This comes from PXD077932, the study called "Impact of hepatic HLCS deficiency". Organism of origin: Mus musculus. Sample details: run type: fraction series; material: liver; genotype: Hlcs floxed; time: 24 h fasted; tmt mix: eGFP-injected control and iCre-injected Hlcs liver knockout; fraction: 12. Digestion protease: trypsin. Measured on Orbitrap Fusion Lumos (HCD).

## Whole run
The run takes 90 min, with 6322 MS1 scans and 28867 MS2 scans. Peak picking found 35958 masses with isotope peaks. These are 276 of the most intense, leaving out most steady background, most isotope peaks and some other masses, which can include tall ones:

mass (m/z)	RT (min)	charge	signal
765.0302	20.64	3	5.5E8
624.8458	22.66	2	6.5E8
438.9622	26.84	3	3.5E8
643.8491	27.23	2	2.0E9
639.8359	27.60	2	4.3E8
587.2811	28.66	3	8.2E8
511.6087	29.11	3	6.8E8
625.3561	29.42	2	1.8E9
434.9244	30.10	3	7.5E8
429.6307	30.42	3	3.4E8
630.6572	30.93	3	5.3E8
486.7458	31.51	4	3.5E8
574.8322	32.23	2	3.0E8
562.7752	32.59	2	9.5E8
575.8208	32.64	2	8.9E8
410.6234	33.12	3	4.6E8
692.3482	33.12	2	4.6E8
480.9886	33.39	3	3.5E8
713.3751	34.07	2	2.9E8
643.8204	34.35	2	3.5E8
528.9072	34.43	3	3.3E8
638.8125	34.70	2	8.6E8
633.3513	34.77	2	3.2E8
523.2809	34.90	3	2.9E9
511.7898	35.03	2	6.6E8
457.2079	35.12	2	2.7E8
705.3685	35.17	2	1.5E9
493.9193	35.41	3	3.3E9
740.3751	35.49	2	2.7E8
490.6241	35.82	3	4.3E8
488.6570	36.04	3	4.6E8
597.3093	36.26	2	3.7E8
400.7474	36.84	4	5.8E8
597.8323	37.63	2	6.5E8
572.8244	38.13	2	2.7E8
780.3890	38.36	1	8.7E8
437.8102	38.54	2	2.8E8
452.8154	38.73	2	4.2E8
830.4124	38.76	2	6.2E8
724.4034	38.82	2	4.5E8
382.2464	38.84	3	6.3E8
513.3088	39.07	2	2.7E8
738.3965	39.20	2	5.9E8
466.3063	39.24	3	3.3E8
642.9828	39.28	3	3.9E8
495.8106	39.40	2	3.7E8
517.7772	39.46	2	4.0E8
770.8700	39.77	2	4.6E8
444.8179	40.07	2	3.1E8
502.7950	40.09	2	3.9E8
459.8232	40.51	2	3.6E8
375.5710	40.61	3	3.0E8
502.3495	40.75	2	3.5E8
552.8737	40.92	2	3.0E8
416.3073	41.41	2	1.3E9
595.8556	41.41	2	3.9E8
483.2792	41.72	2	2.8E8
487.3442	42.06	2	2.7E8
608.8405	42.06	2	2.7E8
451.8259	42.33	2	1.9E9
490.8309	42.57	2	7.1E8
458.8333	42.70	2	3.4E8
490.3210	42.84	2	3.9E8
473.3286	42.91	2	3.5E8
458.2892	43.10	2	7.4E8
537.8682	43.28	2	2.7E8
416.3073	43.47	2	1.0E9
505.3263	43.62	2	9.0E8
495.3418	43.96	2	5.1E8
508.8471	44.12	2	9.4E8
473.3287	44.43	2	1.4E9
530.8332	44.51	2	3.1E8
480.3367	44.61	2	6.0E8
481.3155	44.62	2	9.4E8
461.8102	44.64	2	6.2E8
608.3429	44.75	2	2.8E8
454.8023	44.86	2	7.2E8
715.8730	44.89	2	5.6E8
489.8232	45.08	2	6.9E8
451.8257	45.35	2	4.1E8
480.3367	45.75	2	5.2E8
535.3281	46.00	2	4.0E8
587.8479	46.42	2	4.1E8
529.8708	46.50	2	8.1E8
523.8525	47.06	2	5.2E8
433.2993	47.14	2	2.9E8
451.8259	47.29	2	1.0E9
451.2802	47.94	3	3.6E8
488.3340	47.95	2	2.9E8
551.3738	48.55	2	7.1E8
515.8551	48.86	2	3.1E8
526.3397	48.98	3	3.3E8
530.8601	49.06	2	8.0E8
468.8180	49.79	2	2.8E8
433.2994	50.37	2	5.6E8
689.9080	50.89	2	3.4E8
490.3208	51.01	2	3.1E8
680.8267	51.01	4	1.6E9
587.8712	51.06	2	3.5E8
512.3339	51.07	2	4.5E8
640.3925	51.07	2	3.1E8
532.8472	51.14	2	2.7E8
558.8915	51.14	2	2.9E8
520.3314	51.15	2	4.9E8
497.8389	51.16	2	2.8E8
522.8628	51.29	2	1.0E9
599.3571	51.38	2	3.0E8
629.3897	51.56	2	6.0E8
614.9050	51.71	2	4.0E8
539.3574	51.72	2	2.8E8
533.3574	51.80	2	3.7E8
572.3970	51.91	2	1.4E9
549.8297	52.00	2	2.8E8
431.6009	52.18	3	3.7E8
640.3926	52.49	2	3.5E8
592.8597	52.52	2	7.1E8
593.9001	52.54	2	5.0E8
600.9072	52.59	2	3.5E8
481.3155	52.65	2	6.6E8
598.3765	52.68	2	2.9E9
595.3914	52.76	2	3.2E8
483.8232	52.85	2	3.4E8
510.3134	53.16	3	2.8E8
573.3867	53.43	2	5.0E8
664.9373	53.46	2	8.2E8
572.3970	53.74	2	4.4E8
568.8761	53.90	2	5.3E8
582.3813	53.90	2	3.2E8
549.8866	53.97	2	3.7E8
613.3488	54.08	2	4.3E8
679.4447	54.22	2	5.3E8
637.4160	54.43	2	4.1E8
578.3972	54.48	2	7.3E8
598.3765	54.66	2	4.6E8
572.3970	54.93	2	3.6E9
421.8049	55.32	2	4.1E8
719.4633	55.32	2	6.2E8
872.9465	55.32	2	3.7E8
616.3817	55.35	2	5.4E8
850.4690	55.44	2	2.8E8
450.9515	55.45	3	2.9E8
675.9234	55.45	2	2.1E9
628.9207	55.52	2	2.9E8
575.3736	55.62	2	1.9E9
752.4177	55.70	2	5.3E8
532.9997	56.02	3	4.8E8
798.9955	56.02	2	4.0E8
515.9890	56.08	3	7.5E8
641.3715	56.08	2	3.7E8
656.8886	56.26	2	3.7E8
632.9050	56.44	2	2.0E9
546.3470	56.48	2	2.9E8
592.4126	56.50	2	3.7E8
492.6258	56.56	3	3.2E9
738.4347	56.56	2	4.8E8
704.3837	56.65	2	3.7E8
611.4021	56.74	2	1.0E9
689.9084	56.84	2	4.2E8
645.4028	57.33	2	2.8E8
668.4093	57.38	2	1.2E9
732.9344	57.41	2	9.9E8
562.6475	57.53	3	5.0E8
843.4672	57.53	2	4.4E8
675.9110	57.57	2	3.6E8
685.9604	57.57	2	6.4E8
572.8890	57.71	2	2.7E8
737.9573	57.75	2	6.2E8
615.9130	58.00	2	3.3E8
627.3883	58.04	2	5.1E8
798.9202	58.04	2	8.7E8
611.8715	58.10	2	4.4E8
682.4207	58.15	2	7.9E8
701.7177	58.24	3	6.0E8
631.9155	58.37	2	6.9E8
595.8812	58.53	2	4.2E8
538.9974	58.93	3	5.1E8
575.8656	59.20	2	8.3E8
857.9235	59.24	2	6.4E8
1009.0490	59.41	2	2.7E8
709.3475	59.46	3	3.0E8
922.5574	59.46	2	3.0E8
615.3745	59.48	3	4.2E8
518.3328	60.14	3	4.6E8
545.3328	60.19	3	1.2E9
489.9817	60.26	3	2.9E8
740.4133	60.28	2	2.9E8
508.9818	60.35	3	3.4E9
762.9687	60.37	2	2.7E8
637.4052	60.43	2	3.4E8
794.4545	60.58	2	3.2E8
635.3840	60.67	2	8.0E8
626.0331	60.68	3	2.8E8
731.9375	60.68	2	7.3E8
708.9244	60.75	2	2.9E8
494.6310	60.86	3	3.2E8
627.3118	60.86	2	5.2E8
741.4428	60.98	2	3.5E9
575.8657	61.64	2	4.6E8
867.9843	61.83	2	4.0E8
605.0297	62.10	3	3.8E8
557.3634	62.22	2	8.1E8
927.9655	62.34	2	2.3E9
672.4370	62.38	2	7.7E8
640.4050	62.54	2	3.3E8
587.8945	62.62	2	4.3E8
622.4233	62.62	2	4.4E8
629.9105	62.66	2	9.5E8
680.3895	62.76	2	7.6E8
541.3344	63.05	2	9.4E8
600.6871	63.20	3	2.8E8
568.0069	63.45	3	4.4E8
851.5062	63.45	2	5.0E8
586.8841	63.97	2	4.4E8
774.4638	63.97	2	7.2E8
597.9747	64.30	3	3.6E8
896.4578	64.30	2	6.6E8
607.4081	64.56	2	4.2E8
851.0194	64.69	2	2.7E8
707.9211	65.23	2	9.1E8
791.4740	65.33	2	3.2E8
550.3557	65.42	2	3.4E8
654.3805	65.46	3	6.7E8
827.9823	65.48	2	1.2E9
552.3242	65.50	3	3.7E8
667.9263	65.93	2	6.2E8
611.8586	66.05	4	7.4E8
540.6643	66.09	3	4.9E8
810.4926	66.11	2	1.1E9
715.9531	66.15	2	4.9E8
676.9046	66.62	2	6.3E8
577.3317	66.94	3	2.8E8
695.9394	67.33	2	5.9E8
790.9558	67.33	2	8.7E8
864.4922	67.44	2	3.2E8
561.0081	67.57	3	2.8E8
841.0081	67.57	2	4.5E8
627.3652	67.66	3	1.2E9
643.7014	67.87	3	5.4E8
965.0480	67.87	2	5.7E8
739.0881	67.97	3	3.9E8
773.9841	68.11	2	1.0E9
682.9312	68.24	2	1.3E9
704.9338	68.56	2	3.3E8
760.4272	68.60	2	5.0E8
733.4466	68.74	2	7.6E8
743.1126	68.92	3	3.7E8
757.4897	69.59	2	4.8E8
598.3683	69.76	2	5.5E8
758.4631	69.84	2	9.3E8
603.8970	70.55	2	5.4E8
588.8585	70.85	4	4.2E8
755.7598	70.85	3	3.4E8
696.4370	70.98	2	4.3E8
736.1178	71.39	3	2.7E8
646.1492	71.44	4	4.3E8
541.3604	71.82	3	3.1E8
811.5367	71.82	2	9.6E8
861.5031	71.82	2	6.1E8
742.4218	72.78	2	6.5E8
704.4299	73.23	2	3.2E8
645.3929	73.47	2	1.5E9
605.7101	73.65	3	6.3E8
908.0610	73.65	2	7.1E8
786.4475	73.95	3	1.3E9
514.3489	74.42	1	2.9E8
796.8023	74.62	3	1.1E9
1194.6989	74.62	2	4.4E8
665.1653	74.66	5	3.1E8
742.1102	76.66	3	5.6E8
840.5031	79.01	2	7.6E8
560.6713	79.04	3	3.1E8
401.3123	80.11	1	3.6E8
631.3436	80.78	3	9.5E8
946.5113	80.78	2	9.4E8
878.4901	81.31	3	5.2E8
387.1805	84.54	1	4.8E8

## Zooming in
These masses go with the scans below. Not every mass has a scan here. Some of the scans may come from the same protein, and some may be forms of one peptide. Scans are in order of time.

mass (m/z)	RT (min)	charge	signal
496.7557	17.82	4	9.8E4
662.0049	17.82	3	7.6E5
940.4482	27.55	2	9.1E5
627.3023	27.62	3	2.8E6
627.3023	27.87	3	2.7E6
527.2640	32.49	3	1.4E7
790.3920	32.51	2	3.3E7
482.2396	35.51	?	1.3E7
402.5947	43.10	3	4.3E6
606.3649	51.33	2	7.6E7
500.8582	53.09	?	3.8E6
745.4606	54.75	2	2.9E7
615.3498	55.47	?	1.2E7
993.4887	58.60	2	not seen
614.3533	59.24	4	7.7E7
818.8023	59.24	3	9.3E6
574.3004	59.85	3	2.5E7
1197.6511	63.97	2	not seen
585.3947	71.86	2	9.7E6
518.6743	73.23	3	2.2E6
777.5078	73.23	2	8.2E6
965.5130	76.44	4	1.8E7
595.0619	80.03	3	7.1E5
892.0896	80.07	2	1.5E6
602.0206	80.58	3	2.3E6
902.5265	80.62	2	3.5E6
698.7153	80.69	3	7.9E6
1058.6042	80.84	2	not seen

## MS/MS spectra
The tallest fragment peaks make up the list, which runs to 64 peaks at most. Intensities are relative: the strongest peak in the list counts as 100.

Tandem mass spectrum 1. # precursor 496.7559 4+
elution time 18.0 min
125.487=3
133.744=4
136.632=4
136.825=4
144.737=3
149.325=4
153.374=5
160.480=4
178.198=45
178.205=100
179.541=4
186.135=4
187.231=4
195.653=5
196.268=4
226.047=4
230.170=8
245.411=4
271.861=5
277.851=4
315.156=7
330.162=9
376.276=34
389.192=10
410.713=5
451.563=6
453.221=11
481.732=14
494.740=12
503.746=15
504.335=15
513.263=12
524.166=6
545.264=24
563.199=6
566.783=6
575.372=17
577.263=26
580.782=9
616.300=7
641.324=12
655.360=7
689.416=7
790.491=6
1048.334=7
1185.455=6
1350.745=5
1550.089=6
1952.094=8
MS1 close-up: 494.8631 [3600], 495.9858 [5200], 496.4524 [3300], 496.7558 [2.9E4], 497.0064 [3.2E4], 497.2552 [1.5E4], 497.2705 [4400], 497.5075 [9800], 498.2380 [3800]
Top hit: [+229.1629]-REM[+15.9949]DQTM[+15.9949]AANAQK[+229.1629]
Certainty: high
Other contenders: -
Source protein: UMP-CMP kinase (Cmpk1, Q9DBP5)
Fragment ions:
230.17: tag ion
376.28: y(1)
389.19: b(4) 2+
453.22: b(5) 2+
494.74: b(6)-H2O 2+
503.75: b(6) 2+
504.34: y(2)
575.37: y(3)
577.26: b(7) 2+
689.42: y(4)

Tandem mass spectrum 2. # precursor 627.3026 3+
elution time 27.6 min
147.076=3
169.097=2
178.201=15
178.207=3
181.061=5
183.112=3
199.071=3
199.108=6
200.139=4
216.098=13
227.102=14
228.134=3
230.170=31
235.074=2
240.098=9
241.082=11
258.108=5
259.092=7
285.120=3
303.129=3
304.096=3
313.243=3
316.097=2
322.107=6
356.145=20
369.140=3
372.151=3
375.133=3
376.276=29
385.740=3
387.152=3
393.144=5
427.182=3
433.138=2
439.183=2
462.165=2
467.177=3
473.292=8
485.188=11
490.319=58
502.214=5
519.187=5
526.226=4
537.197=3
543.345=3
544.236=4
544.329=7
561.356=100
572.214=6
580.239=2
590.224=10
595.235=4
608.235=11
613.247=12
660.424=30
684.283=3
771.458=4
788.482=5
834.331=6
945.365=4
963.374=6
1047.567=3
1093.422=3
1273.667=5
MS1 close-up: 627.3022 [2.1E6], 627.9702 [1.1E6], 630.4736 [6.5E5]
Top hit: SQSSM[+15.9949]APEEEQVANK[+229.1629]
Certainty: high
Other contenders: -
Source protein: SWI/SNF-related matrix-associated actin-dependent regulator of chromatin subfamily E member 1 (Smarce1, O54941)
Fragment ions:
169.10: internal-AP
199.07: b(2)-NH3
199.11: internal-PE-CO
200.14: internal-QV-CO
216.10: b(2)
227.10: internal-PE
228.13: internal-QV
230.17: tag ion
235.07: internal-SM[+15.9949]
240.10: internal-EQ-H2O
241.08: internal-EE-H2O
258.11: internal-EQ
259.09: internal-EE
285.12: b(3)-H2O
303.13: b(3)
304.10: internal-SSM[+15.9949]-H2O
322.11: internal-SSM[+15.9949]
356.15: internal-PEE
369.14: internal-EEQ-H2O
372.15: b(4)-H2O
376.28: y(1)
387.15: internal-EEQ
393.14: internal-SSM[+15.9949]A
427.18: internal-APEE
473.29: y(2)-NH3
485.19: internal-PEEE
490.32: y(2)
519.19: b(5)-H2O
537.20: b(5)
543.35: y(3)-H2O
544.24: b(6)-CH4SO
544.33: y(3)-NH3
561.36: y(3)
580.24: a(6)
590.22: b(6)-H2O
608.24: b(6)
613.25: internal-PEEEQ
660.42: y(4)
771.46: y(5)-NH3
788.48: y(5)
834.33: b(8)
945.37: b(9)-H2O
963.37: b(9)

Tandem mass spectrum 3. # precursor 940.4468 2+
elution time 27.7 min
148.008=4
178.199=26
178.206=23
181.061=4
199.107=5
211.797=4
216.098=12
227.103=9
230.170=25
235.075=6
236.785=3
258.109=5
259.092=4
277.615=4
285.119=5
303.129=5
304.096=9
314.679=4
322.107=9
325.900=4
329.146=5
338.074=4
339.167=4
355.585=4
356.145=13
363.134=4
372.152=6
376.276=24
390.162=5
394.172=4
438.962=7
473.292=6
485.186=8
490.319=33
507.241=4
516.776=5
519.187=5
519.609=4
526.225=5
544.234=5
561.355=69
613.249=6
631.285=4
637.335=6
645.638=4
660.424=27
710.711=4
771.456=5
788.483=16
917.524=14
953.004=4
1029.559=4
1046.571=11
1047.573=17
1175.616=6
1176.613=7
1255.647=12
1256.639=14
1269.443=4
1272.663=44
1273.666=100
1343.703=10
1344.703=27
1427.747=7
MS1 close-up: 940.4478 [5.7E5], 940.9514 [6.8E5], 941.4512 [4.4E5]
The same neutral mass as scan 2, at another charge and at about the same time. The peaks in common include scan 2's b(2), b(3), y(1), y(2), y(3), y(4) and y(5).
Top hit: SQSSM[+15.9949]APEEEQVANK[+229.1629]
Certainty: high
Other contenders: -
Source protein: SWI/SNF-related matrix-associated actin-dependent regulator of chromatin subfamily E member 1 (Smarce1, O54941)
Fragment ions:
199.11: internal-PE-CO
216.10: b(2)
227.10: internal-PE
230.17: tag ion
235.08: internal-SM[+15.9949]
258.11: internal-EQ
259.09: internal-EE
285.12: b(3)-H2O
303.13: b(3)
304.10: internal-SSM[+15.9949]-H2O
322.11: internal-SSM[+15.9949]
356.15: internal-PEE
372.15: b(4)-H2O
376.28: y(1)
390.16: b(4)
473.29: y(2)-NH3
485.19: internal-PEEE
490.32: y(2)
519.19: b(5)-H2O
544.23: b(6)-CH4SO
561.36: y(3)
613.25: internal-PEEEQ
660.42: y(4)
771.46: y(5)-NH3
788.48: y(5)
917.52: y(6)
1046.57: y(7)
1175.62: y(8)
1176.61: y(8) 13C
1255.65: y(9)-NH3
1272.66: y(9)
1343.70: y(10)

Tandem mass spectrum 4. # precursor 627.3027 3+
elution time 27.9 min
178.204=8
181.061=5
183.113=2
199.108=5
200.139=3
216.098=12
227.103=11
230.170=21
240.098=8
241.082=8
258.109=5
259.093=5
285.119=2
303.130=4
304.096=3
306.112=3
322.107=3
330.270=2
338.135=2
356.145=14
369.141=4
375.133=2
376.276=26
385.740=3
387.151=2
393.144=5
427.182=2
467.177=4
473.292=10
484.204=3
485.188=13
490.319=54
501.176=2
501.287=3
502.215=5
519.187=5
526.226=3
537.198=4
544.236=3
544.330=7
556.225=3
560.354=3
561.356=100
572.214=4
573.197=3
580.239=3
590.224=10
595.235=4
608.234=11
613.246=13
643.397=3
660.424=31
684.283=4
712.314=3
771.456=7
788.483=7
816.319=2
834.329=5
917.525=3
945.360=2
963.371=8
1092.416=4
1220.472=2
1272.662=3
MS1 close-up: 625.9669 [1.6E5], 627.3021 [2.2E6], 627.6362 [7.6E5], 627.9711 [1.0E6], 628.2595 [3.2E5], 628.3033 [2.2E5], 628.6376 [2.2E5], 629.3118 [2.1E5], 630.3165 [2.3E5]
The same precursor as scan 2 and at about the same time. Shared peaks include that scan's b(6), b(8), b(9), y(1), y(2), y(3), y(4) and y(5).
Top hit: SQSSM[+15.9949]APEEEQVANK[+229.1629]
Certainty: high
Other contenders: -
Source protein: SWI/SNF-related matrix-associated actin-dependent regulator of chromatin subfamily E member 1 (Smarce1, O54941)
Fragment ions:
199.11: internal-PE-CO
216.10: b(2)
227.10: internal-PE
230.17: tag ion
240.10: internal-EQ-H2O
241.08: internal-EE-H2O
258.11: internal-EQ
259.09: internal-EE
285.12: b(3)-H2O
303.13: b(3)
304.10: internal-SSM[+15.9949]-H2O
306.11: internal-SM[+15.9949]A
322.11: internal-SSM[+15.9949]
338.14: internal-PEE-H2O
356.15: internal-PEE
369.14: internal-EEQ-H2O
376.28: y(1)
387.15: internal-EEQ
393.14: internal-SSM[+15.9949]A
427.18: internal-APEE
473.29: y(2)-NH3
485.19: internal-PEEE
490.32: y(2)
519.19: b(5)-H2O
537.20: b(5)
544.24: b(6)-CH4SO
544.33: y(3)-NH3
561.36: y(3)
580.24: a(6)
590.22: b(6)-H2O
608.23: b(6)
613.25: internal-PEEEQ
643.40: y(4)-NH3
660.42: y(4)
712.31: internal-PEEEQV
771.46: y(5)-NH3
788.48: y(5)
816.32: b(8)-H2O
834.33: b(8)
917.53: y(6)
945.36: b(9)-H2O
963.37: b(9)
1092.42: b(10)
1220.47: b(11)
1272.66: y(9)

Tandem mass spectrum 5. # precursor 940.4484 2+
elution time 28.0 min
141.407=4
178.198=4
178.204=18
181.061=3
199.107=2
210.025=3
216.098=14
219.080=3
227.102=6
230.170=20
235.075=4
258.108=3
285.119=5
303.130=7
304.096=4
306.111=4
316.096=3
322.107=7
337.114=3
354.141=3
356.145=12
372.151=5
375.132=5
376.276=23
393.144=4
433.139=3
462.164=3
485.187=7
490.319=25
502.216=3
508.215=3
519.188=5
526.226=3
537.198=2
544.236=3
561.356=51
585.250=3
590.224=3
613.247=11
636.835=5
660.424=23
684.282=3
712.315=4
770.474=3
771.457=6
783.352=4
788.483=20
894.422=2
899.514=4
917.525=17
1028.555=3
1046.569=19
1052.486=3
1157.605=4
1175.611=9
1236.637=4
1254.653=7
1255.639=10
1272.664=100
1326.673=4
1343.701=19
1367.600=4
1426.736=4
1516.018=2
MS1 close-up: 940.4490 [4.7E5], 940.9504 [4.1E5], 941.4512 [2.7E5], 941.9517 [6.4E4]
Same precursor as scan 3 and at about the same time. Shared peaks include scan 3's y(3), y(4), y(5), y(6), y(7), y(8), y(9) and y(10).
Top hit: SQSSM[+15.9949]APEEEQVANK[+229.1629]
Certainty: high
Other contenders: -
Source protein: SWI/SNF-related matrix-associated actin-dependent regulator of chromatin subfamily E member 1 (Smarce1, O54941)
Fragment ions:
199.11: internal-PE-CO
216.10: b(2)
219.08: internal-M[+15.9949]A
227.10: internal-PE
230.17: tag ion
235.08: internal-SM[+15.9949]
258.11: internal-EQ
285.12: b(3)-H2O
303.13: b(3)
304.10: internal-SSM[+15.9949]-H2O
306.11: internal-SM[+15.9949]A
322.11: internal-SSM[+15.9949]
356.15: internal-PEE
372.15: b(4)-H2O
376.28: y(1)
393.14: internal-SSM[+15.9949]A
485.19: internal-PEEE
490.32: y(2)
519.19: b(5)-H2O
537.20: b(5)
544.24: b(6)-CH4SO
561.36: y(3)
590.22: b(6)-H2O
613.25: internal-PEEEQ
636.84: y(9) 2+
660.42: y(4)
712.32: internal-PEEEQV
771.46: y(5)-NH3
788.48: y(5)
899.51: y(6)-H2O
917.53: y(6)
1028.56: y(7)-H2O
1046.57: y(7)
1157.61: y(8)-H2O
1175.61: y(8)
1254.65: y(9)-H2O
1255.64: y(9)-NH3
1272.66: y(9)
1326.67: y(10)-NH3
1343.70: y(10)
1426.74: y(11)-CH4SO

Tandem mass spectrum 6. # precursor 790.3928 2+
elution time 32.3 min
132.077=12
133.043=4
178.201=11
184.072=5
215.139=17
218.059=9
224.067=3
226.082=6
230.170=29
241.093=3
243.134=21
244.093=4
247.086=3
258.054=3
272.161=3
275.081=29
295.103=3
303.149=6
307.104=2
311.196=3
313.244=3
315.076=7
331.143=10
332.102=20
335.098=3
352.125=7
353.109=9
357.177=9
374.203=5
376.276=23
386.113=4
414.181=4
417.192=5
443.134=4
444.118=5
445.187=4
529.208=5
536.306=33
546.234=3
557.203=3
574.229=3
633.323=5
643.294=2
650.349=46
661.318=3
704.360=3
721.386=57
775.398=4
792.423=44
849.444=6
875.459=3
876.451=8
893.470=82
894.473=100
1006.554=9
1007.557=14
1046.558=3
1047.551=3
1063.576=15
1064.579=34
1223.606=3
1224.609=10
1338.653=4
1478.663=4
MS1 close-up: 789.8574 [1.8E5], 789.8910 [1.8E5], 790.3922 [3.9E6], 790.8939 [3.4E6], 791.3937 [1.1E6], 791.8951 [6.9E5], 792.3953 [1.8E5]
Top hit: LENC[+57.0215]GITAANC[+57.0215]K[+229.1629]
Certainty: high
Other contenders: -
Source protein: Ribonuclease inhibitor (Rnh1, Q91VI7)
Fragment ions:
133.04: C(cam) immonium
215.14: a(2)
218.06: internal-C[+57.0215]G
226.08: internal-EN-H2O
230.17: tag ion
243.13: b(2)
244.09: internal-EN
247.09: internal-NC[+57.0215]-CO
272.16: internal-GIT
275.08: internal-NC[+57.0215]
331.14: internal-C[+57.0215]GI
332.10: internal-NC[+57.0215]G
357.18: b(3)
376.28: y(1)
445.19: internal-NC[+57.0215]GI
536.31: y(2)
546.23: a(5)
557.20: b(5)-NH3
574.23: b(5)
633.32: y(3)-NH3
650.35: y(3)
704.36: y(4)-NH3
721.39: y(4)
775.40: y(5)-NH3
792.42: y(5)
875.46: y(6)-H2O
876.45: y(6)-NH3
893.47: y(6)
1006.55: y(7)
1046.56: y(8)-NH3
1063.58: y(8)
1223.61: y(9)

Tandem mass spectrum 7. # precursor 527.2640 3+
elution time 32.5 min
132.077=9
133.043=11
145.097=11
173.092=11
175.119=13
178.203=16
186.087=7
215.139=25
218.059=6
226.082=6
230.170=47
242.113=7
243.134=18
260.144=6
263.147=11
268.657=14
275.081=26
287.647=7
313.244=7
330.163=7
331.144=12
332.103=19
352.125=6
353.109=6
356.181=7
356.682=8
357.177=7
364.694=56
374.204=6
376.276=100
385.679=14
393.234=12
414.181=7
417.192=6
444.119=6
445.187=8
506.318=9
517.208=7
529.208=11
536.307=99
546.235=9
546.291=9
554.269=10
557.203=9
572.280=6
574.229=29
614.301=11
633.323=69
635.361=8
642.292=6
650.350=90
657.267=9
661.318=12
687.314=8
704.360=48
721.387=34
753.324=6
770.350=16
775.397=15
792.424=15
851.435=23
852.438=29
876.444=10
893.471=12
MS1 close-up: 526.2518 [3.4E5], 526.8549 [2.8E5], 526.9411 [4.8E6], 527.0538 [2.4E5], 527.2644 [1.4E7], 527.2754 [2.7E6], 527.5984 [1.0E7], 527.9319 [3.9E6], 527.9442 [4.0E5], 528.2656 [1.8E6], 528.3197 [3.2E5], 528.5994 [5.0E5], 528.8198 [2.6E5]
Same neutral mass as scan 6, in a different charge state and at about the same time. Shared peaks include scan 6's b(3), b(5), y(1), y(2), y(3), y(4), y(5) and y(6).
Top hit: LENC[+57.0215]GITAANC[+57.0215]K[+229.1629]
Certainty: high
Other contenders: -
Source protein: Ribonuclease inhibitor (Rnh1, Q91VI7)
Fragment ions:
133.04: C(cam) immonium
145.10: internal-TA-CO
173.09: internal-TA
186.09: internal-AN
215.14: a(2)
218.06: internal-C[+57.0215]G
230.17: tag ion
243.13: b(2)
260.14: y(2)-NH3 2+
268.66: y(2) 2+
275.08: internal-NC[+57.0215]
331.14: internal-C[+57.0215]GI
332.10: internal-NC[+57.0215]G
357.18: b(3)
376.28: y(1)
445.19: internal-NC[+57.0215]GI
517.21: b(4)
536.31: y(2)
546.24: a(5)
557.20: b(5)-NH3
574.23: b(5)
633.32: y(3)-NH3
650.35: y(3)
687.31: b(6)
704.36: y(4)-NH3
721.39: y(4)
770.35: b(7)-H2O
775.40: y(5)-NH3
792.42: y(5)
876.44: y(6)-NH3
893.47: y(6)

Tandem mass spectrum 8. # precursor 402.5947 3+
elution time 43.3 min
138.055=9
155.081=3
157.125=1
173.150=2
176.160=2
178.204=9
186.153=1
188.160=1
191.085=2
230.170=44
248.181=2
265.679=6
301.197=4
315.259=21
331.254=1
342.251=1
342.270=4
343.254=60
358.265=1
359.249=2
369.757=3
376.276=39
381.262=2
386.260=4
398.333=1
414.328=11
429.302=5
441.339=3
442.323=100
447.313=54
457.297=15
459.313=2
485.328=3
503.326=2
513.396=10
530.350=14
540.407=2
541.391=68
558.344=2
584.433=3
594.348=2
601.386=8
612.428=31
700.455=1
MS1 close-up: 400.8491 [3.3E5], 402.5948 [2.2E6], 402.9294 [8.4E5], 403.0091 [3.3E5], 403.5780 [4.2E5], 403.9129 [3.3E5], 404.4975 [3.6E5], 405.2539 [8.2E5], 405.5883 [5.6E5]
Top hit: [+229.1629]-IVVAM[+15.9949]AK[+229.1629]
Certainty: high
Other contenders: -
Source protein: Enoyl-CoA hydratase, mitochondrial (Echs1, Q8BH95)
Fragment ions:
230.17: tag ion
315.26: a(1)
343.25: b(1)
358.27: y(1)-H2O
359.25: y(1)-NH3
376.28: y(1)
381.26: p-CH4SO 3+
414.33: a(2)
429.30: y(2)-H2O
442.32: b(2)
447.31: y(2)
513.40: a(3)
530.35: y(3)-CH4SO
541.39: b(3)
584.43: a(4)
594.35: y(3)
601.39: y(4)-CH4SO
612.43: b(4)
700.46: y(5)-CH4SO

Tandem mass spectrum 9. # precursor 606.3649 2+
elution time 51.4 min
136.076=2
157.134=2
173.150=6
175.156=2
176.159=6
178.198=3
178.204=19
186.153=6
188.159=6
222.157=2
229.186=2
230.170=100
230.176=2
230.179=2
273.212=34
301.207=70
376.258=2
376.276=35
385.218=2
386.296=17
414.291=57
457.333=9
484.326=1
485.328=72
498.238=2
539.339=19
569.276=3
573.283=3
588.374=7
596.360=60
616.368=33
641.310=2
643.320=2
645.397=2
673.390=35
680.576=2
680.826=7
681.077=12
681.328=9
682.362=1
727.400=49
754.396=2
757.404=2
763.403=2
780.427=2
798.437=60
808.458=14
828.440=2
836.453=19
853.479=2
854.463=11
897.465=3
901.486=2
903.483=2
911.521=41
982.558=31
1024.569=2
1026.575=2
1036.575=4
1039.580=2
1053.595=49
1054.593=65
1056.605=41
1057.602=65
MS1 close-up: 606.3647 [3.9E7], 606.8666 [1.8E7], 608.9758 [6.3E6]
Top hit: [+229.1629]-ALAMGYK[+229.1629]
Certainty: high
Other contenders: -
Source protein: Trifunctional enzyme subunit beta, mitochondrial (Hadhb, Q99JY0)
Fragment ions:
136.08: Y immonium
230.17: tag ion
273.21: a(1)
301.21: b(1)
376.28: y(1)
386.30: a(2)
414.29: b(2)
457.33: a(3)
485.33: b(3)
539.34: y(2)
588.37: a(4)
596.36: y(3)
616.37: b(4)
645.40: a(5)
673.39: b(5)
727.40: y(4)
798.44: y(5)
808.46: a(6)
836.45: b(6)
911.52: y(6)

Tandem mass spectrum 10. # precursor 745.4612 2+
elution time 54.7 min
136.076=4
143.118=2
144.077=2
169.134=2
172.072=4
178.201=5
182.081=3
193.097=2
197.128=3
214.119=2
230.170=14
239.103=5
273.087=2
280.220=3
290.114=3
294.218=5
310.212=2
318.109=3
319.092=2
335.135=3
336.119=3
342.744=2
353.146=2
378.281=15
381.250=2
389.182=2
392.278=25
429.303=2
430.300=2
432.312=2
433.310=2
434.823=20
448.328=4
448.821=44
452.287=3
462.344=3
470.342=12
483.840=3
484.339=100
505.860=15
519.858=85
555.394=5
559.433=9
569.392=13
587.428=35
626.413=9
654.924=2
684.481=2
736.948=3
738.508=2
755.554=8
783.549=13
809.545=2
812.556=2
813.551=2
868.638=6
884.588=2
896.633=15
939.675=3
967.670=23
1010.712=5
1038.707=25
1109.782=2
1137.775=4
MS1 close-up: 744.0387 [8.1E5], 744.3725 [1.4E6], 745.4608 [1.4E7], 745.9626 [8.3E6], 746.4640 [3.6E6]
Top hit: [+229.1629]-K[+229.1629]PVIAAVNGY
Certainty: high
Other contenders: -
Source protein: Enoyl-CoA hydratase, mitochondrial (Echs1, Q8BH95)
Fragment ions:
136.08: Y immonium
144.08: internal-NG-CO
169.13: internal-PV-CO
172.07: internal-NG
182.08: y(1)
197.13: internal-PV
214.12: internal-VN
230.17: tag ion
239.10: y(2)
310.21: internal-PVI
335.14: y(3)-H2O
336.12: y(3)-NH3
353.15: y(3)
381.25: internal-PVIA
452.29: internal-PVIAA
484.34: b(5) 2+
519.86: b(6) 2+
559.43: a(1)
569.39: b(7) 2+
587.43: b(1)
626.41: b(8) 2+
654.92: b(9) 2+
684.48: b(2)
736.95: p-NH3 2+
755.55: a(3)
783.55: b(3)
868.64: a(4)
896.63: b(4)
939.68: a(5)
967.67: b(5)
1010.71: a(6)
1038.71: b(6)
1109.78: a(7)
1137.78: b(7)

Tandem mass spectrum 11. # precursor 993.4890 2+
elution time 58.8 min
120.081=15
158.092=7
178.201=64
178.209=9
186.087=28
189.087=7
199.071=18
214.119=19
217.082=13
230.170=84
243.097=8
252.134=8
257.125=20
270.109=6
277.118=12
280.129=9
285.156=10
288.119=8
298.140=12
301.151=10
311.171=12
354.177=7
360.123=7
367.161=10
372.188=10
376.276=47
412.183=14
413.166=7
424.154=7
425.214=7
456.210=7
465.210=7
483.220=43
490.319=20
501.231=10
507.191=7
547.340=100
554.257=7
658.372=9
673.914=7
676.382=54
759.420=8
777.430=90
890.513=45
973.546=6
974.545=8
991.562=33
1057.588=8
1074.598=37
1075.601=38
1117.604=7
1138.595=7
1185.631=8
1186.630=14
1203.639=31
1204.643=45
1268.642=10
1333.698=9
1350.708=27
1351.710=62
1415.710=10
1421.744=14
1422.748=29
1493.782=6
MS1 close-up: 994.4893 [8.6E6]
Top hit: ESVNAAFEM[+15.9949]TLTEGNK[+229.1629]
Certainty: high
Other contenders: -
Source protein: Enoyl-CoA hydratase, mitochondrial (Echs1, Q8BH95)
Fragment ions:
120.08: F immonium
158.09: internal-NA-CO
186.09: internal-NA
189.09: a(2)
199.07: b(2)-H2O
214.12: internal-VN
217.08: b(2)
230.17: tag ion
257.13: internal-NAA
270.11: internal-TEG-H2O
277.12: internal-FE
285.16: internal-VNA
288.12: internal-TEG
298.14: b(3)-H2O
301.15: internal-SVN
372.19: internal-SVNA
376.28: y(1)
412.18: b(4)-H2O
413.17: b(4)-NH3
424.15: internal-FEM[+15.9949]
483.22: b(5)-H2O
490.32: y(2)
501.23: b(5)
547.34: y(3)
554.26: b(6)-H2O
658.37: y(4)-H2O
676.38: y(4)
759.42: y(5)-H2O
777.43: y(5)
890.51: y(6)
973.55: y(7)-H2O
991.56: y(7)
1074.60: y(8)-CH4SO
1075.60: y(8)-CH4SO 13C
1138.60: y(8)
1203.64: y(9)-CH4SO
1204.64: y(9)-CH4SO 13C
1350.71: y(10)-CH4SO
1421.74: y(11)-CH4SO

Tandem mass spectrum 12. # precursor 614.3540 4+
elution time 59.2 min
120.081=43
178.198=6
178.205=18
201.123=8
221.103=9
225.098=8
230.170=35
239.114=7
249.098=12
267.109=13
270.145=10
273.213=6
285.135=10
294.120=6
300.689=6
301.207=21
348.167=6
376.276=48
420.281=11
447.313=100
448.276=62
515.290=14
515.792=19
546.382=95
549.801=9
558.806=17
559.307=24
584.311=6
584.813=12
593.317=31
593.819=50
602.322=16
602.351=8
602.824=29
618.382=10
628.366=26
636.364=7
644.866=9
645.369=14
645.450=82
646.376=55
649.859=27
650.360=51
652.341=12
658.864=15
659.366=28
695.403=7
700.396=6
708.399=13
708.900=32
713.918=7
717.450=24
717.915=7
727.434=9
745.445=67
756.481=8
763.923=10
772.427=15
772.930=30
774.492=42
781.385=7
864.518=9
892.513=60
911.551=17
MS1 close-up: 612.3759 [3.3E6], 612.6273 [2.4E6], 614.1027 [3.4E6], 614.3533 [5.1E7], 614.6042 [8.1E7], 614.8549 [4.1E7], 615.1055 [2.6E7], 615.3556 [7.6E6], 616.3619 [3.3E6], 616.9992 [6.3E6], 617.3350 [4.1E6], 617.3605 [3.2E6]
Top hit: [+229.1629]-AFPTVFHSSLVQHEVVAK[+229.1629]
Certainty: high
Other contenders: -
Source protein: N-fatty-acyl-amino acid synthase/hydrolase PM20D1 (Pm20d1, Q8C165)
Fragment ions:
120.08: F immonium
201.12: internal-TV
225.10: internal-HS
230.17: tag ion
239.11: internal-HE-CO
249.10: internal-HE-H2O
267.11: internal-HE
273.21: a(1)
285.14: internal-FH
301.21: b(1)
376.28: y(1)
420.28: a(2)
447.31: y(2)
448.28: b(2)
515.29: b(7) 2+
546.38: y(3)
549.80: b(8)-H2O 2+
558.81: b(8) 2+
593.32: b(9)-H2O 2+
602.32: b(9) 2+
618.38: a(4)
628.37: b(4)-H2O
645.45: y(4)
646.38: b(4)
649.86: b(10)-H2O 2+
658.86: b(10) 2+
708.40: b(11) 2+
717.45: a(5)
727.43: b(5)-H2O
745.45: b(5)
756.48: y(5)-H2O
772.43: b(12) 2+
774.49: y(5)
864.52: a(6)
892.51: b(6)
911.55: y(6)

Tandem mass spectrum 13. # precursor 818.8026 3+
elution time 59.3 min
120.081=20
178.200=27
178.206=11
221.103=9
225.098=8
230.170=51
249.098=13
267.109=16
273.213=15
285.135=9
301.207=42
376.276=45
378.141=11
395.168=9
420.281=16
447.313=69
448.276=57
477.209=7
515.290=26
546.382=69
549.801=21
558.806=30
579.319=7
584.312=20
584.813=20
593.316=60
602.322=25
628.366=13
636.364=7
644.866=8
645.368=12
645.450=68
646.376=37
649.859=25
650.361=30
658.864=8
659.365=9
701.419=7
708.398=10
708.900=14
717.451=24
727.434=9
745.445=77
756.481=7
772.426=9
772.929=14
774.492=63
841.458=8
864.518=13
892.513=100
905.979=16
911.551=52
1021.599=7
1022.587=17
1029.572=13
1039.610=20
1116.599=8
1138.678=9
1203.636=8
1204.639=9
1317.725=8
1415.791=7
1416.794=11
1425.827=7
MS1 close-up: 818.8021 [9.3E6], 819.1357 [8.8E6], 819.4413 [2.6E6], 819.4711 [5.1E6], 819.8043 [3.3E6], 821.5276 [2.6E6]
Same neutral mass as scan 12, at another charge and at about the same time. Shared peaks include scan 12's b(11) 2+, b(12) 2+, y(1), y(2), y(3), y(4), y(5) and y(6).
Top hit: [+229.1629]-AFPTVFHSSLVQHEVVAK[+229.1629]
Certainty: high
Other contenders: -
Source protein: N-fatty-acyl-amino acid synthase/hydrolase PM20D1 (Pm20d1, Q8C165)
Fragment ions:
120.08: F immonium
225.10: internal-HS
230.17: tag ion
249.10: internal-HE-H2O
267.11: internal-HE
273.21: a(1)
285.14: internal-FH
301.21: b(1)
376.28: y(1)
395.17: internal-QHE
420.28: a(2)
447.31: y(2)
448.28: b(2)
515.29: b(7) 2+
546.38: y(3)
549.80: b(8)-H2O 2+
558.81: b(8) 2+
593.32: b(9)-H2O 2+
602.32: b(9) 2+
628.37: b(4)-H2O
645.45: y(4)
646.38: b(4)
649.86: b(10)-H2O 2+
650.36: b(10)-H2O 2+ 13C
658.86: b(10) 2+
659.37: b(10) 2+ 13C
708.40: b(11) 2+
708.90: b(11) 2+ 13C
717.45: a(5)
727.43: b(5)-H2O
745.45: b(5)
756.48: y(5)-H2O
772.43: b(12) 2+
772.93: b(12) 2+ 13C
774.49: y(5)
864.52: a(6)
892.51: b(6)
911.55: y(6)
1021.60: y(7)-H2O
1022.59: y(7)-NH3
1029.57: b(7)
1039.61: y(7)
1116.60: b(8)
1138.68: y(8)
1203.64: b(9)
1204.64: b(9) 13C
1415.79: b(11)
1416.79: b(11) 13C
1425.83: y(11)

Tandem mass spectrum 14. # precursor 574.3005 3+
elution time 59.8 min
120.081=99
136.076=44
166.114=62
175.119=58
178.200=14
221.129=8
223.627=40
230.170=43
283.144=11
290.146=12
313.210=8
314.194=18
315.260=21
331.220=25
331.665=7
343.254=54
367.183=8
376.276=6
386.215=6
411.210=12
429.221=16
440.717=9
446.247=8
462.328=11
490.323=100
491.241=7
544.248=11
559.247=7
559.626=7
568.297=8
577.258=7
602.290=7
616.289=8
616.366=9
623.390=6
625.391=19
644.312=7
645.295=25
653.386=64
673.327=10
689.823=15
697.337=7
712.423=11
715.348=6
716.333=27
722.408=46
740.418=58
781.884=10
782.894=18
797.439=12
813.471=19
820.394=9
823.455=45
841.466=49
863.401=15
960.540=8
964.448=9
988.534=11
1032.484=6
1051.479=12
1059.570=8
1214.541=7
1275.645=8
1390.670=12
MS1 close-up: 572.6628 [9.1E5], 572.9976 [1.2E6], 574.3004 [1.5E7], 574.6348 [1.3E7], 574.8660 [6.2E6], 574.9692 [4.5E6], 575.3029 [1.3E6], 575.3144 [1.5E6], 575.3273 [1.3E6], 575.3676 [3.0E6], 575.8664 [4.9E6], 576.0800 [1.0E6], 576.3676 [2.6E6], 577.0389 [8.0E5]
Top hit: [+229.1629]-LFYSTFATDDRR
Certainty: high
Other contenders: -
Source protein: Enoyl-CoA hydratase, mitochondrial (Echs1, Q8BH95)
Fragment ions:
120.08: F immonium
136.08: Y immonium
166.11: y(2) 2+
175.12: y(1)
223.63: y(3) 2+
230.17: tag ion
313.21: y(2)-H2O
314.19: y(2)-NH3
315.26: a(1)
331.22: y(2)
331.67: y(5) 2+
343.25: b(1)
367.18: y(6) 2+
429.22: y(3)-NH3
440.72: y(7) 2+
446.25: y(3)
462.33: a(2)
490.32: b(2)
491.24: y(8) 2+
544.25: y(4)-NH3
568.30: p-H2O 3+
616.29: y(10) 2+
625.39: a(3)
644.31: y(5)-H2O
645.30: y(5)-NH3
653.39: b(3)
689.82: y(11) 2+
712.42: a(4)
715.35: y(6)-H2O
716.33: y(6)-NH3
722.41: b(4)-H2O
740.42: b(4)
813.47: a(5)
823.46: b(5)-H2O
841.47: b(5)
863.40: y(7)-NH3
960.54: a(6)
964.45: y(8)-NH3
988.53: b(6)
1051.48: y(9)-NH3
1059.57: b(7)
1214.54: y(10)-NH3
1275.65: b(9)
1390.67: b(10)

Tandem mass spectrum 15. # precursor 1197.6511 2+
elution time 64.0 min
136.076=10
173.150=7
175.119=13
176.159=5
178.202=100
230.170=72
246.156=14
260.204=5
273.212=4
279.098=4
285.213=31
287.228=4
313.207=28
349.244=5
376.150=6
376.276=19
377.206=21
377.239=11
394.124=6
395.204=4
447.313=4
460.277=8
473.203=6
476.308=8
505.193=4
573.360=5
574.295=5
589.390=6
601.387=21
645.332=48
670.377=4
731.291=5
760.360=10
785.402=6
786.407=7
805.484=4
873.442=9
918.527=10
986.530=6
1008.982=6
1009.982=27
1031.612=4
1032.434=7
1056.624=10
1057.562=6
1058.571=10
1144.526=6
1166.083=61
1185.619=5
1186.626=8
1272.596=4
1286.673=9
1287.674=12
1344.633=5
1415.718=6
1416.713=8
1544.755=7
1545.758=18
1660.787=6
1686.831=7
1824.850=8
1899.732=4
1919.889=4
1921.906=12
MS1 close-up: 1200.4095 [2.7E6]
Top hit: [+229.1629]-FVLSGANIM[+15.9949]C[+57.0215]PGLTSPGAK[+229.1629]
Certainty: fairly high
Other contenders: -
Source protein: Malignant T-cell-amplified sequence 1 (Mcts1, Q9DB27) (or a close relative)
Fragment ions:
230.17: tag ion
349.24: a(1)
376.28: y(1)
377.24: b(1)
447.31: y(2)
476.31: b(2)
589.39: b(3)
601.39: y(4)
918.53: b(7)
1031.61: b(8)
1056.62: y(9)
Likely co-fragmented peptide: [+229.1629]-M[+15.9949]PPYDEETQAIIDAAQEAR (2+), giving y(1) 175.12, y(2) 246.16, y(5) 574.30, y(6) 645.33, y(7) 760.36, y(8) 873.44, y(9) 986.53, y(10) 1057.56, y(11) 1185.62, y(12) 1286.67, y(13) 1415.72, y(14) 1544.76, y(17) 1919.89

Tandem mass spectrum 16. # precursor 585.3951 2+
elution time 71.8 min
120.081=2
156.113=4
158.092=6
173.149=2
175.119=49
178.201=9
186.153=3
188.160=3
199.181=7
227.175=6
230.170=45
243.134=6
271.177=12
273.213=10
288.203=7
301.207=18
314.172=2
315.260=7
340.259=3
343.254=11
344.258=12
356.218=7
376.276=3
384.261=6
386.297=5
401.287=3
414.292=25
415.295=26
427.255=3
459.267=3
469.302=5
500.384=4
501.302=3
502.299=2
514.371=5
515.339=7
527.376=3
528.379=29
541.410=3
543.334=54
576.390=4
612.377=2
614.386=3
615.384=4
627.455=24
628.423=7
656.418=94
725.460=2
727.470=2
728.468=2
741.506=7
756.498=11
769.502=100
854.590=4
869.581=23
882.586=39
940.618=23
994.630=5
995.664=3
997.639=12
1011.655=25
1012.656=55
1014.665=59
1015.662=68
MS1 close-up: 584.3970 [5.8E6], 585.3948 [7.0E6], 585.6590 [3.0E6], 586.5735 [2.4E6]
Top hit: [+229.1629]-ALELLLIR
Certainty: high
Other contenders: -
Source protein: N-fatty-acyl-amino acid synthase/hydrolase PM20D1 (Pm20d1, Q8C165)
Fragment ions:
158.09: y(1)-NH3
175.12: y(1)
199.18: internal-LL-CO
227.18: internal-LL
230.17: tag ion
243.13: internal-LE
271.18: y(2)-NH3
273.21: a(1)
288.20: y(2)
301.21: b(1)
340.26: internal-LLL
356.22: internal-LEL
384.26: y(3)-NH3
386.30: a(2)
401.29: y(3)
414.29: b(2)
469.30: internal-LELL
514.37: y(4)
515.34: a(3)
543.33: b(3)
576.39: p-H2O 2+
627.46: y(5)
628.42: a(4)
656.42: b(4)
741.51: a(5)
756.50: y(6)
769.50: b(5)
854.59: a(6)
869.58: y(7)
882.59: b(6)
995.66: b(7)

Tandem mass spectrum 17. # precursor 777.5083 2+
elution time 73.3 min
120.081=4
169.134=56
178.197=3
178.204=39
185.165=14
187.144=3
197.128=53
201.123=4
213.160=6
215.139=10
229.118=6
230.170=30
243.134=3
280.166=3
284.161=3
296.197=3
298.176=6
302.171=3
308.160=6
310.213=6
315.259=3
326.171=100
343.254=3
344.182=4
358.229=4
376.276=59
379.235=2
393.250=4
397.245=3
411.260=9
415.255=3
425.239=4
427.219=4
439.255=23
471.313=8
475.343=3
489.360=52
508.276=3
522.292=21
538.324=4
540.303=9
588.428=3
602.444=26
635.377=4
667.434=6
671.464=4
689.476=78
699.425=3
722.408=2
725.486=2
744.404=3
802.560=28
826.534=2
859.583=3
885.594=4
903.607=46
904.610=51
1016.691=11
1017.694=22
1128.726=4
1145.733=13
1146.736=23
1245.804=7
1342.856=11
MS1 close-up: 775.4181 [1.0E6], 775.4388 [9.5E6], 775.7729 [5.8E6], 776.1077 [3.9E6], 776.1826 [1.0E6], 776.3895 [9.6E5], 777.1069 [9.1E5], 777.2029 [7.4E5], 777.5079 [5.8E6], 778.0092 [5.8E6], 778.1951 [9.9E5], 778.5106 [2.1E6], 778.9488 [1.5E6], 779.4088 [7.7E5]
Top hit: IVPVEITISLLK[+229.1629]
Certainty: high
Other contenders: -
Source protein: UMP-CMP kinase (Cmpk1, Q9DBP5)
Fragment ions:
185.17: a(2)
213.16: b(2)
230.17: tag ion
284.16: internal-TIS-H2O
296.20: internal-VPV
302.17: internal-TIS
308.16: internal-PVE-H2O
310.21: b(3)
326.17: internal-PVE
344.18: internal-EIT
376.28: y(1)
415.26: internal-ITIS
425.24: internal-VPVE
439.26: internal-PVEI
489.36: y(2)
538.32: b(5)
540.30: internal-PVEIT
602.44: y(3)
671.46: y(4)-H2O
689.48: y(4)
802.56: y(5)
885.59: y(6)-H2O
903.61: y(6)
904.61: y(6) 13C
1016.69: y(7)
1145.73: y(8)

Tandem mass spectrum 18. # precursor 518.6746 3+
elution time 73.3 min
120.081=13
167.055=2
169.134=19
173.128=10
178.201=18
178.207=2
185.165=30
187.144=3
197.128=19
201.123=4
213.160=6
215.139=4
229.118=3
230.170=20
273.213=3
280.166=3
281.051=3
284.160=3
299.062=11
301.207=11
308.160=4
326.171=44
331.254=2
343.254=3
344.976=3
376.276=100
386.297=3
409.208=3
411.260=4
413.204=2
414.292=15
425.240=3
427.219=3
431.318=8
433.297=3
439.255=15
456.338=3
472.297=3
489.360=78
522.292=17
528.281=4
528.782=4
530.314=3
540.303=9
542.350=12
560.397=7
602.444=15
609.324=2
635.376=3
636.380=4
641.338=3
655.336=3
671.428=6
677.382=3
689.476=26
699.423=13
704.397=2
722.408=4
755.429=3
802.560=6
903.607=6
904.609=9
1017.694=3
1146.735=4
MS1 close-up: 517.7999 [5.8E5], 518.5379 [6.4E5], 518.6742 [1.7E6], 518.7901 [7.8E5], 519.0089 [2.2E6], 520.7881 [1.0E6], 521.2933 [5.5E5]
Same neutral mass as scan 17, at another charge and at about the same time. The peaks in common include scan 17's b(2), y(1), y(2), y(3), y(4), y(5) and y(6).
Top hit: IVPVEITISLLK[+229.1629]
Certainty: high
Other contenders: -
Source protein: UMP-CMP kinase (Cmpk1, Q9DBP5)
Fragment ions:
169.13: internal-VP-CO
173.13: internal-IS-CO
185.17: a(2)
187.14: internal-IT-CO
197.13: internal-VP
201.12: internal-IS
213.16: b(2)
215.14: internal-IT
229.12: internal-VE
230.17: tag ion
308.16: internal-PVE-H2O
326.17: internal-PVE
376.28: y(1)
425.24: internal-VPVE
439.26: internal-PVEI
489.36: y(2)
540.30: internal-PVEIT
602.44: y(3)
671.43: y(10) 2+
689.48: y(4)
802.56: y(5)
903.61: y(6)

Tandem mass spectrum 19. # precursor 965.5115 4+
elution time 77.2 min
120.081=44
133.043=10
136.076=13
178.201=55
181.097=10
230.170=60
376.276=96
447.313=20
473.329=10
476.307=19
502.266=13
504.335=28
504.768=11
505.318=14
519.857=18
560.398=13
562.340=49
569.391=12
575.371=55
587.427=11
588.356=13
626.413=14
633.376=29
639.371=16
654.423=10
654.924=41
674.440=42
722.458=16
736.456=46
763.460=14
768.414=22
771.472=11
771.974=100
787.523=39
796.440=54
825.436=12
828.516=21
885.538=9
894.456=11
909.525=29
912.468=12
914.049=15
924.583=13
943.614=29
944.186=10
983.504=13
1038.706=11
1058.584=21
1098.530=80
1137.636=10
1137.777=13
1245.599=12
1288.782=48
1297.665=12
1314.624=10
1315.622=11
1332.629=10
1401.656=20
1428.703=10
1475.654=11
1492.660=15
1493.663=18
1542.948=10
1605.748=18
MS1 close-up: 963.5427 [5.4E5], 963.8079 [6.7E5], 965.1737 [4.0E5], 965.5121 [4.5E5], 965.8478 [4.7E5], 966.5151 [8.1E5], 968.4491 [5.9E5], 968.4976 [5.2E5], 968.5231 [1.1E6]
Compared with scan 10, the neutral mass is about 2369.11 Da heavier. The peaks in common include scan 10's b(1), b(6), b(6) 2+, b(7), b(7) 2+, b(8) 2+ and b(9) 2+.
Top hit: [+229.1629]-K[+229.1629]PVIAAVNGYALGGGC[+57.0215]ELAMMC[+57.0215]DIIYAGEK[+229.1629]
Certainty: high
Other contenders: -
Source protein: Enoyl-CoA hydratase, mitochondrial (Echs1, Q8BH95)
Fragment ions:
133.04: C(cam) immonium
136.08: Y immonium
230.17: tag ion
376.28: y(1)
505.32: y(2)
519.86: b(6) 2+
562.34: y(3)
569.39: b(7) 2+
587.43: b(1)
626.41: b(8) 2+
633.38: y(4)
654.92: b(9) 2+
736.46: b(10) 2+
763.46: b(11)-NH3 2+
771.97: b(11) 2+
796.44: y(5)
828.52: b(12) 2+
885.54: b(14) 2+
909.53: y(6)
914.05: b(15) 2+
1038.71: b(6)
1058.58: b(17) 2+
1137.64: y(8)
1137.78: b(7)
1297.67: y(9)
1428.70: y(10)
1542.95: b(11)

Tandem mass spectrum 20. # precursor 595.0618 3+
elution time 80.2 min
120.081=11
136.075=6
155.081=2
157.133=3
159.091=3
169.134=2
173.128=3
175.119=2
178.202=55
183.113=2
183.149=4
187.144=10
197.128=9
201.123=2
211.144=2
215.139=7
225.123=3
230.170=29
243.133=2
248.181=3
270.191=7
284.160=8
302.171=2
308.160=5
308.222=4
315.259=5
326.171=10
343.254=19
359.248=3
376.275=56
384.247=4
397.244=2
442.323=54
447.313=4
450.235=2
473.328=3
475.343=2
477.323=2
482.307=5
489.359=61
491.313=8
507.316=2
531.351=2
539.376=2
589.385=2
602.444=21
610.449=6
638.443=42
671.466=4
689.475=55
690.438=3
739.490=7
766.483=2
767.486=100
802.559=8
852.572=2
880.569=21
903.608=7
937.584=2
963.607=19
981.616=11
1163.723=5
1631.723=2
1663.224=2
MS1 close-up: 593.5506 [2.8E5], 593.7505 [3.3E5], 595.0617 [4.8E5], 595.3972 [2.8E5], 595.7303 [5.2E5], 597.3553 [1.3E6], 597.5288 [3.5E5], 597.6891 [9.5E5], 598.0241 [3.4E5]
Against scan 17, this peptide measures about 229.16 Da heavier. The peaks in common include that scan's y(1), y(2), y(3), y(4), y(5) and y(6). Moved by the same mass: scan 17's b(2) to 442.32, b(3) to 539.38, b(5) to 767.49.
Top hit: [+229.1629]-IVPVEITISLLK[+229.1629]
Certainty: high
Other contenders: -
Source protein: UMP-CMP kinase (Cmpk1, Q9DBP5)
Fragment ions:
169.13: internal-VP-CO
173.13: internal-IS-CO
183.11: internal-IS-H2O
187.14: internal-IT-CO
197.13: internal-VP
201.12: internal-IS
215.14: internal-IT
225.12: internal-EI-H2O
230.17: tag ion
243.13: internal-EI
284.16: internal-TIS-H2O
302.17: internal-TIS
308.16: internal-PVE-H2O
315.26: a(1)
326.17: internal-PVE
343.25: b(1)
359.25: y(1)-NH3
376.28: y(1)
442.32: b(2)
489.36: y(2)
539.38: b(3)
589.39: p-NH3 3+
602.44: y(3)
610.45: a(4)
638.44: b(4)
671.47: y(4)-H2O
689.48: y(4)
739.49: a(5)
767.49: b(5)
802.56: y(5)
852.57: a(6)
880.57: b(6)
903.61: y(6)
963.61: b(7)-H2O
981.62: b(7)
1163.72: b(9)-H2O

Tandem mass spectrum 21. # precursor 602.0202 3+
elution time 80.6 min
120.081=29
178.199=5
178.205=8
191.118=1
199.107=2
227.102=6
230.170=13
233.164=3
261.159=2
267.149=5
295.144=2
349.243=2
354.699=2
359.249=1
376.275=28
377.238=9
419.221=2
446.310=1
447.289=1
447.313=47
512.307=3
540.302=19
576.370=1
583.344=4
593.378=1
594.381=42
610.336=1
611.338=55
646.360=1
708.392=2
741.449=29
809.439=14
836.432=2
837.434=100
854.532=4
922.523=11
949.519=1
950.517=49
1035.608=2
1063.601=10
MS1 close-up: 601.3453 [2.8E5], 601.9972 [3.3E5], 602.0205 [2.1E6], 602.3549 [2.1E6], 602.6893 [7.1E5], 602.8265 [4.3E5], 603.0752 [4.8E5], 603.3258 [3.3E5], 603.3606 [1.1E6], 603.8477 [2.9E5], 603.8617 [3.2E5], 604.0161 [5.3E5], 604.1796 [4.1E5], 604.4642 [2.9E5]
Top hit: [+229.1629]-FYAPELLFFAK[+229.1629]
Certainty: high
Other contenders: -
Source protein: Albumin (ALB, P02768, Homo sapiens), a common contaminant
Fragment ions:
120.08: F immonium
199.11: internal-PE-CO
227.10: internal-PE
230.17: tag ion
233.16: internal-LF-CO
261.16: internal-LF
267.15: internal-FF-CO
295.14: internal-FF
349.24: a(1)
359.25: y(1)-NH3
376.28: y(1)
377.24: b(1)
447.31: y(2)
512.31: a(2)
540.30: b(2)
576.37: y(3)-H2O
583.34: a(3)
594.38: y(3)
611.34: b(3)
708.39: b(4)
741.45: y(4)
809.44: a(5)
837.43: b(5)
854.53: y(5)
922.52: a(6)
950.52: b(6)
1035.61: a(7)
1063.60: b(7)

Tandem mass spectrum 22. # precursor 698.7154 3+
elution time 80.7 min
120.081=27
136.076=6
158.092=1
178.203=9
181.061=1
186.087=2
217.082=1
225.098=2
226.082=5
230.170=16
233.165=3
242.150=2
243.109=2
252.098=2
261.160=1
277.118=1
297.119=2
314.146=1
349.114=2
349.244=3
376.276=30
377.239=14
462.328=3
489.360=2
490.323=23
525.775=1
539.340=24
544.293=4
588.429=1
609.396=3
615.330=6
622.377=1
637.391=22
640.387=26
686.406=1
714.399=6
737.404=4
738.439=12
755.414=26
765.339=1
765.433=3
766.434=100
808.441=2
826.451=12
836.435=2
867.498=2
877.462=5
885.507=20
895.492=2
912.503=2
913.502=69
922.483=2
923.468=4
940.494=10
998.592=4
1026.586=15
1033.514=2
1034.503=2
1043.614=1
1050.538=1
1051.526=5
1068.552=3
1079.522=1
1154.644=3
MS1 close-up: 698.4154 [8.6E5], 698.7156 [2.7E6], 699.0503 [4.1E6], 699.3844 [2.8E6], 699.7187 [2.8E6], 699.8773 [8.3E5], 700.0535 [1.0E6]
Top hit: [+229.1629]-FIFEFIQNADTYK[+229.1629]
Certainty: high
Other contenders: -
Source protein: N-fatty-acyl-amino acid synthase/hydrolase PM20D1 (Pm20d1, Q8C165)
Fragment ions:
120.08: F immonium
136.08: Y immonium
158.09: internal-NA-CO
186.09: internal-NA
217.08: internal-DT
230.17: tag ion
233.17: internal-IF-CO
242.15: internal-IQ
243.11: internal-QN
261.16: internal-IF
277.12: internal-FE
314.15: internal-QNA
349.24: a(1)
376.28: y(1)
377.24: b(1)
462.33: a(2)
490.32: b(2)
525.78: y(7)-H2O 2+
539.34: y(2)
609.40: a(3)
622.38: y(3)-H2O
637.39: b(3)
640.39: y(3)
737.40: y(4)-H2O
738.44: a(4)
755.41: y(4)
766.43: b(4)
808.44: y(5)-H2O
826.45: y(5)
885.51: a(5)
895.49: b(5)-H2O
913.50: b(5)
922.48: y(6)-H2O
923.47: y(6)-NH3
940.49: y(6)
998.59: a(6)
1026.59: b(6)
1050.54: y(7)-H2O
1051.53: y(7)-NH3
1068.55: y(7)
1154.64: b(7)

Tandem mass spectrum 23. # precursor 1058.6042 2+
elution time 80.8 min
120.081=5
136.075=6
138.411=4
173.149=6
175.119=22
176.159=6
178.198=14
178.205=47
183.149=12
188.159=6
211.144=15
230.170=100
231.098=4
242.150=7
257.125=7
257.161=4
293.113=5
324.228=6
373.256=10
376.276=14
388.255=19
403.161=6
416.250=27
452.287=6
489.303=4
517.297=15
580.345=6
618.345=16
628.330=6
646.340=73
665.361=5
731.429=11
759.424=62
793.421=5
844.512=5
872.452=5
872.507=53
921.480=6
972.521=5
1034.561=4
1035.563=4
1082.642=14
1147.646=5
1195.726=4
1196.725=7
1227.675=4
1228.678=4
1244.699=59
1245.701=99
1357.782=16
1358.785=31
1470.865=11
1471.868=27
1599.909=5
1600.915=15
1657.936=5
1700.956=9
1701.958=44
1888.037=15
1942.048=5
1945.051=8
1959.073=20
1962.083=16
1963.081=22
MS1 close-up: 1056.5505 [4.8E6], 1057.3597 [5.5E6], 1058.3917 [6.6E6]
Top hit: [+229.1629]-WTELLPLIQQYEVVR
Certainty: high
Other contenders: -
Source protein: Ribonuclease inhibitor (Rnh1, Q91VI7)
Fragment ions:
136.08: Y immonium
175.12: y(1)
183.15: internal-LP-CO
211.14: internal-LP
230.17: tag ion
231.10: internal-TE
242.15: internal-IQ
257.13: internal-QQ
257.16: y(2)-NH3
293.11: internal-YE
324.23: internal-LLP
373.26: y(3)
388.26: a(1)
416.25: b(1)
452.29: internal-PLIQ
489.30: a(2)
517.30: b(2)
580.35: internal-PLIQQ
618.35: a(3)
628.33: b(3)-H2O
646.34: b(3)
665.36: y(5)
731.43: a(4)
759.42: b(4)
793.42: y(6)
844.51: a(5)
872.51: b(5)
921.48: y(7)
1034.56: y(8)
1035.56: y(8) 13C
1082.64: b(7)
1147.65: y(9)
1195.73: b(8)
1227.68: y(10)-NH3
1228.68: y(10)-NH3 13C
1244.70: y(10)
1357.78: y(11)
1470.87: y(12)
1599.91: y(13)
1700.96: y(14)

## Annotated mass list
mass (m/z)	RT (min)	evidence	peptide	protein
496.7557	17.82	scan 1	[+229.1629]-REM[+15.9949]DQTM[+15.9949]AANAQK[+229.1629]	Cmpk1
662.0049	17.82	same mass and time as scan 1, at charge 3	[+229.1629]-REM[+15.9949]DQTM[+15.9949]AANAQK[+229.1629]	Cmpk1
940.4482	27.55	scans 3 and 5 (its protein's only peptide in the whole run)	SQSSM[+15.9949]APEEEQVANK[+229.1629]	Smarce1 (rests on one peptide)
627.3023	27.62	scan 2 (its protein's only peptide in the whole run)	SQSSM[+15.9949]APEEEQVANK[+229.1629]	Smarce1 (rests on one peptide)
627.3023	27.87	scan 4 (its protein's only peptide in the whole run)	SQSSM[+15.9949]APEEEQVANK[+229.1629]	Smarce1 (rests on one peptide)
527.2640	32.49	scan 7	LENC[+57.0215]GITAANC[+57.0215]K[+229.1629]	Rnh1
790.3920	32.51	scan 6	LENC[+57.0215]GITAANC[+57.0215]K[+229.1629]	Rnh1
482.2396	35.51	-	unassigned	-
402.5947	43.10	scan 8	[+229.1629]-IVVAM[+15.9949]AK[+229.1629]	Echs1
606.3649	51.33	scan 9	[+229.1629]-ALAMGYK[+229.1629]	Hadhb
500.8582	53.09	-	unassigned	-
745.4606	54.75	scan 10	[+229.1629]-K[+229.1629]PVIAAVNGY	Echs1
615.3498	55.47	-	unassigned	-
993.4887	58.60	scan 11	ESVNAAFEM[+15.9949]TLTEGNK[+229.1629]	Echs1
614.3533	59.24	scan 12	[+229.1629]-AFPTVFHSSLVQHEVVAK[+229.1629]	Pm20d1
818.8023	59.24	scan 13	[+229.1629]-AFPTVFHSSLVQHEVVAK[+229.1629]	Pm20d1
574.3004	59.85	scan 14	[+229.1629]-LFYSTFATDDRR	Echs1
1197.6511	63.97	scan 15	[+229.1629]-FVLSGANIM[+15.9949]C[+57.0215]PGLTSPGAK[+229.1629]	Mcts1 (or a close relative)
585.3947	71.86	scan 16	[+229.1629]-ALELLLIR	Pm20d1
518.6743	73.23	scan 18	IVPVEITISLLK[+229.1629]	Cmpk1
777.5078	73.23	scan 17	IVPVEITISLLK[+229.1629]	Cmpk1
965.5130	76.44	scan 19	[+229.1629]-K[+229.1629]PVIAAVNGYALGGGC[+57.0215]ELAMMC[+57.0215]DIIYAGEK[+229.1629]	Echs1
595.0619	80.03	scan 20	[+229.1629]-IVPVEITISLLK[+229.1629]	Cmpk1
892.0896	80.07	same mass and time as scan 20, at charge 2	[+229.1629]-IVPVEITISLLK[+229.1629]	Cmpk1
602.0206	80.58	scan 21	[+229.1629]-FYAPELLFFAK[+229.1629]	ALB of Homo sapiens, a contaminant
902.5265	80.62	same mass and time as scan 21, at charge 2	[+229.1629]-FYAPELLFFAK[+229.1629]	ALB of Homo sapiens, a contaminant
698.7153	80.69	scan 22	[+229.1629]-FIFEFIQNADTYK[+229.1629]	Pm20d1
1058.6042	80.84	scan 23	[+229.1629]-WTELLPLIQQYEVVR	Rnh1

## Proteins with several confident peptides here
- Scans 1, 17, 18 and 20: 2 peptides of UMP-CMP kinase (Cmpk1, Q9DBP5). These scans cover residues 62-86 of its 196 residues.
- Scans 6, 7 and 23: 2 peptides of Ribonuclease inhibitor (Rnh1, Q91VI7). These scans cover residues 15-29 and 201-212 of its 456 residues.
- Scans 8, 10, 11, 14 and 19: 5 peptides of Enoyl-CoA hydratase, mitochondrial (Echs1, Q8BH95). These scans cover residues 128-157, 235-257 and 262-273 of its 290 residues.
- Scans 12, 13, 16 and 22: 3 peptides of N-fatty-acyl-amino acid synthase/hydrolase PM20D1 (Pm20d1, Q8C165). These scans cover residues 86-103, 168-175 and 482-494 of its 503 residues.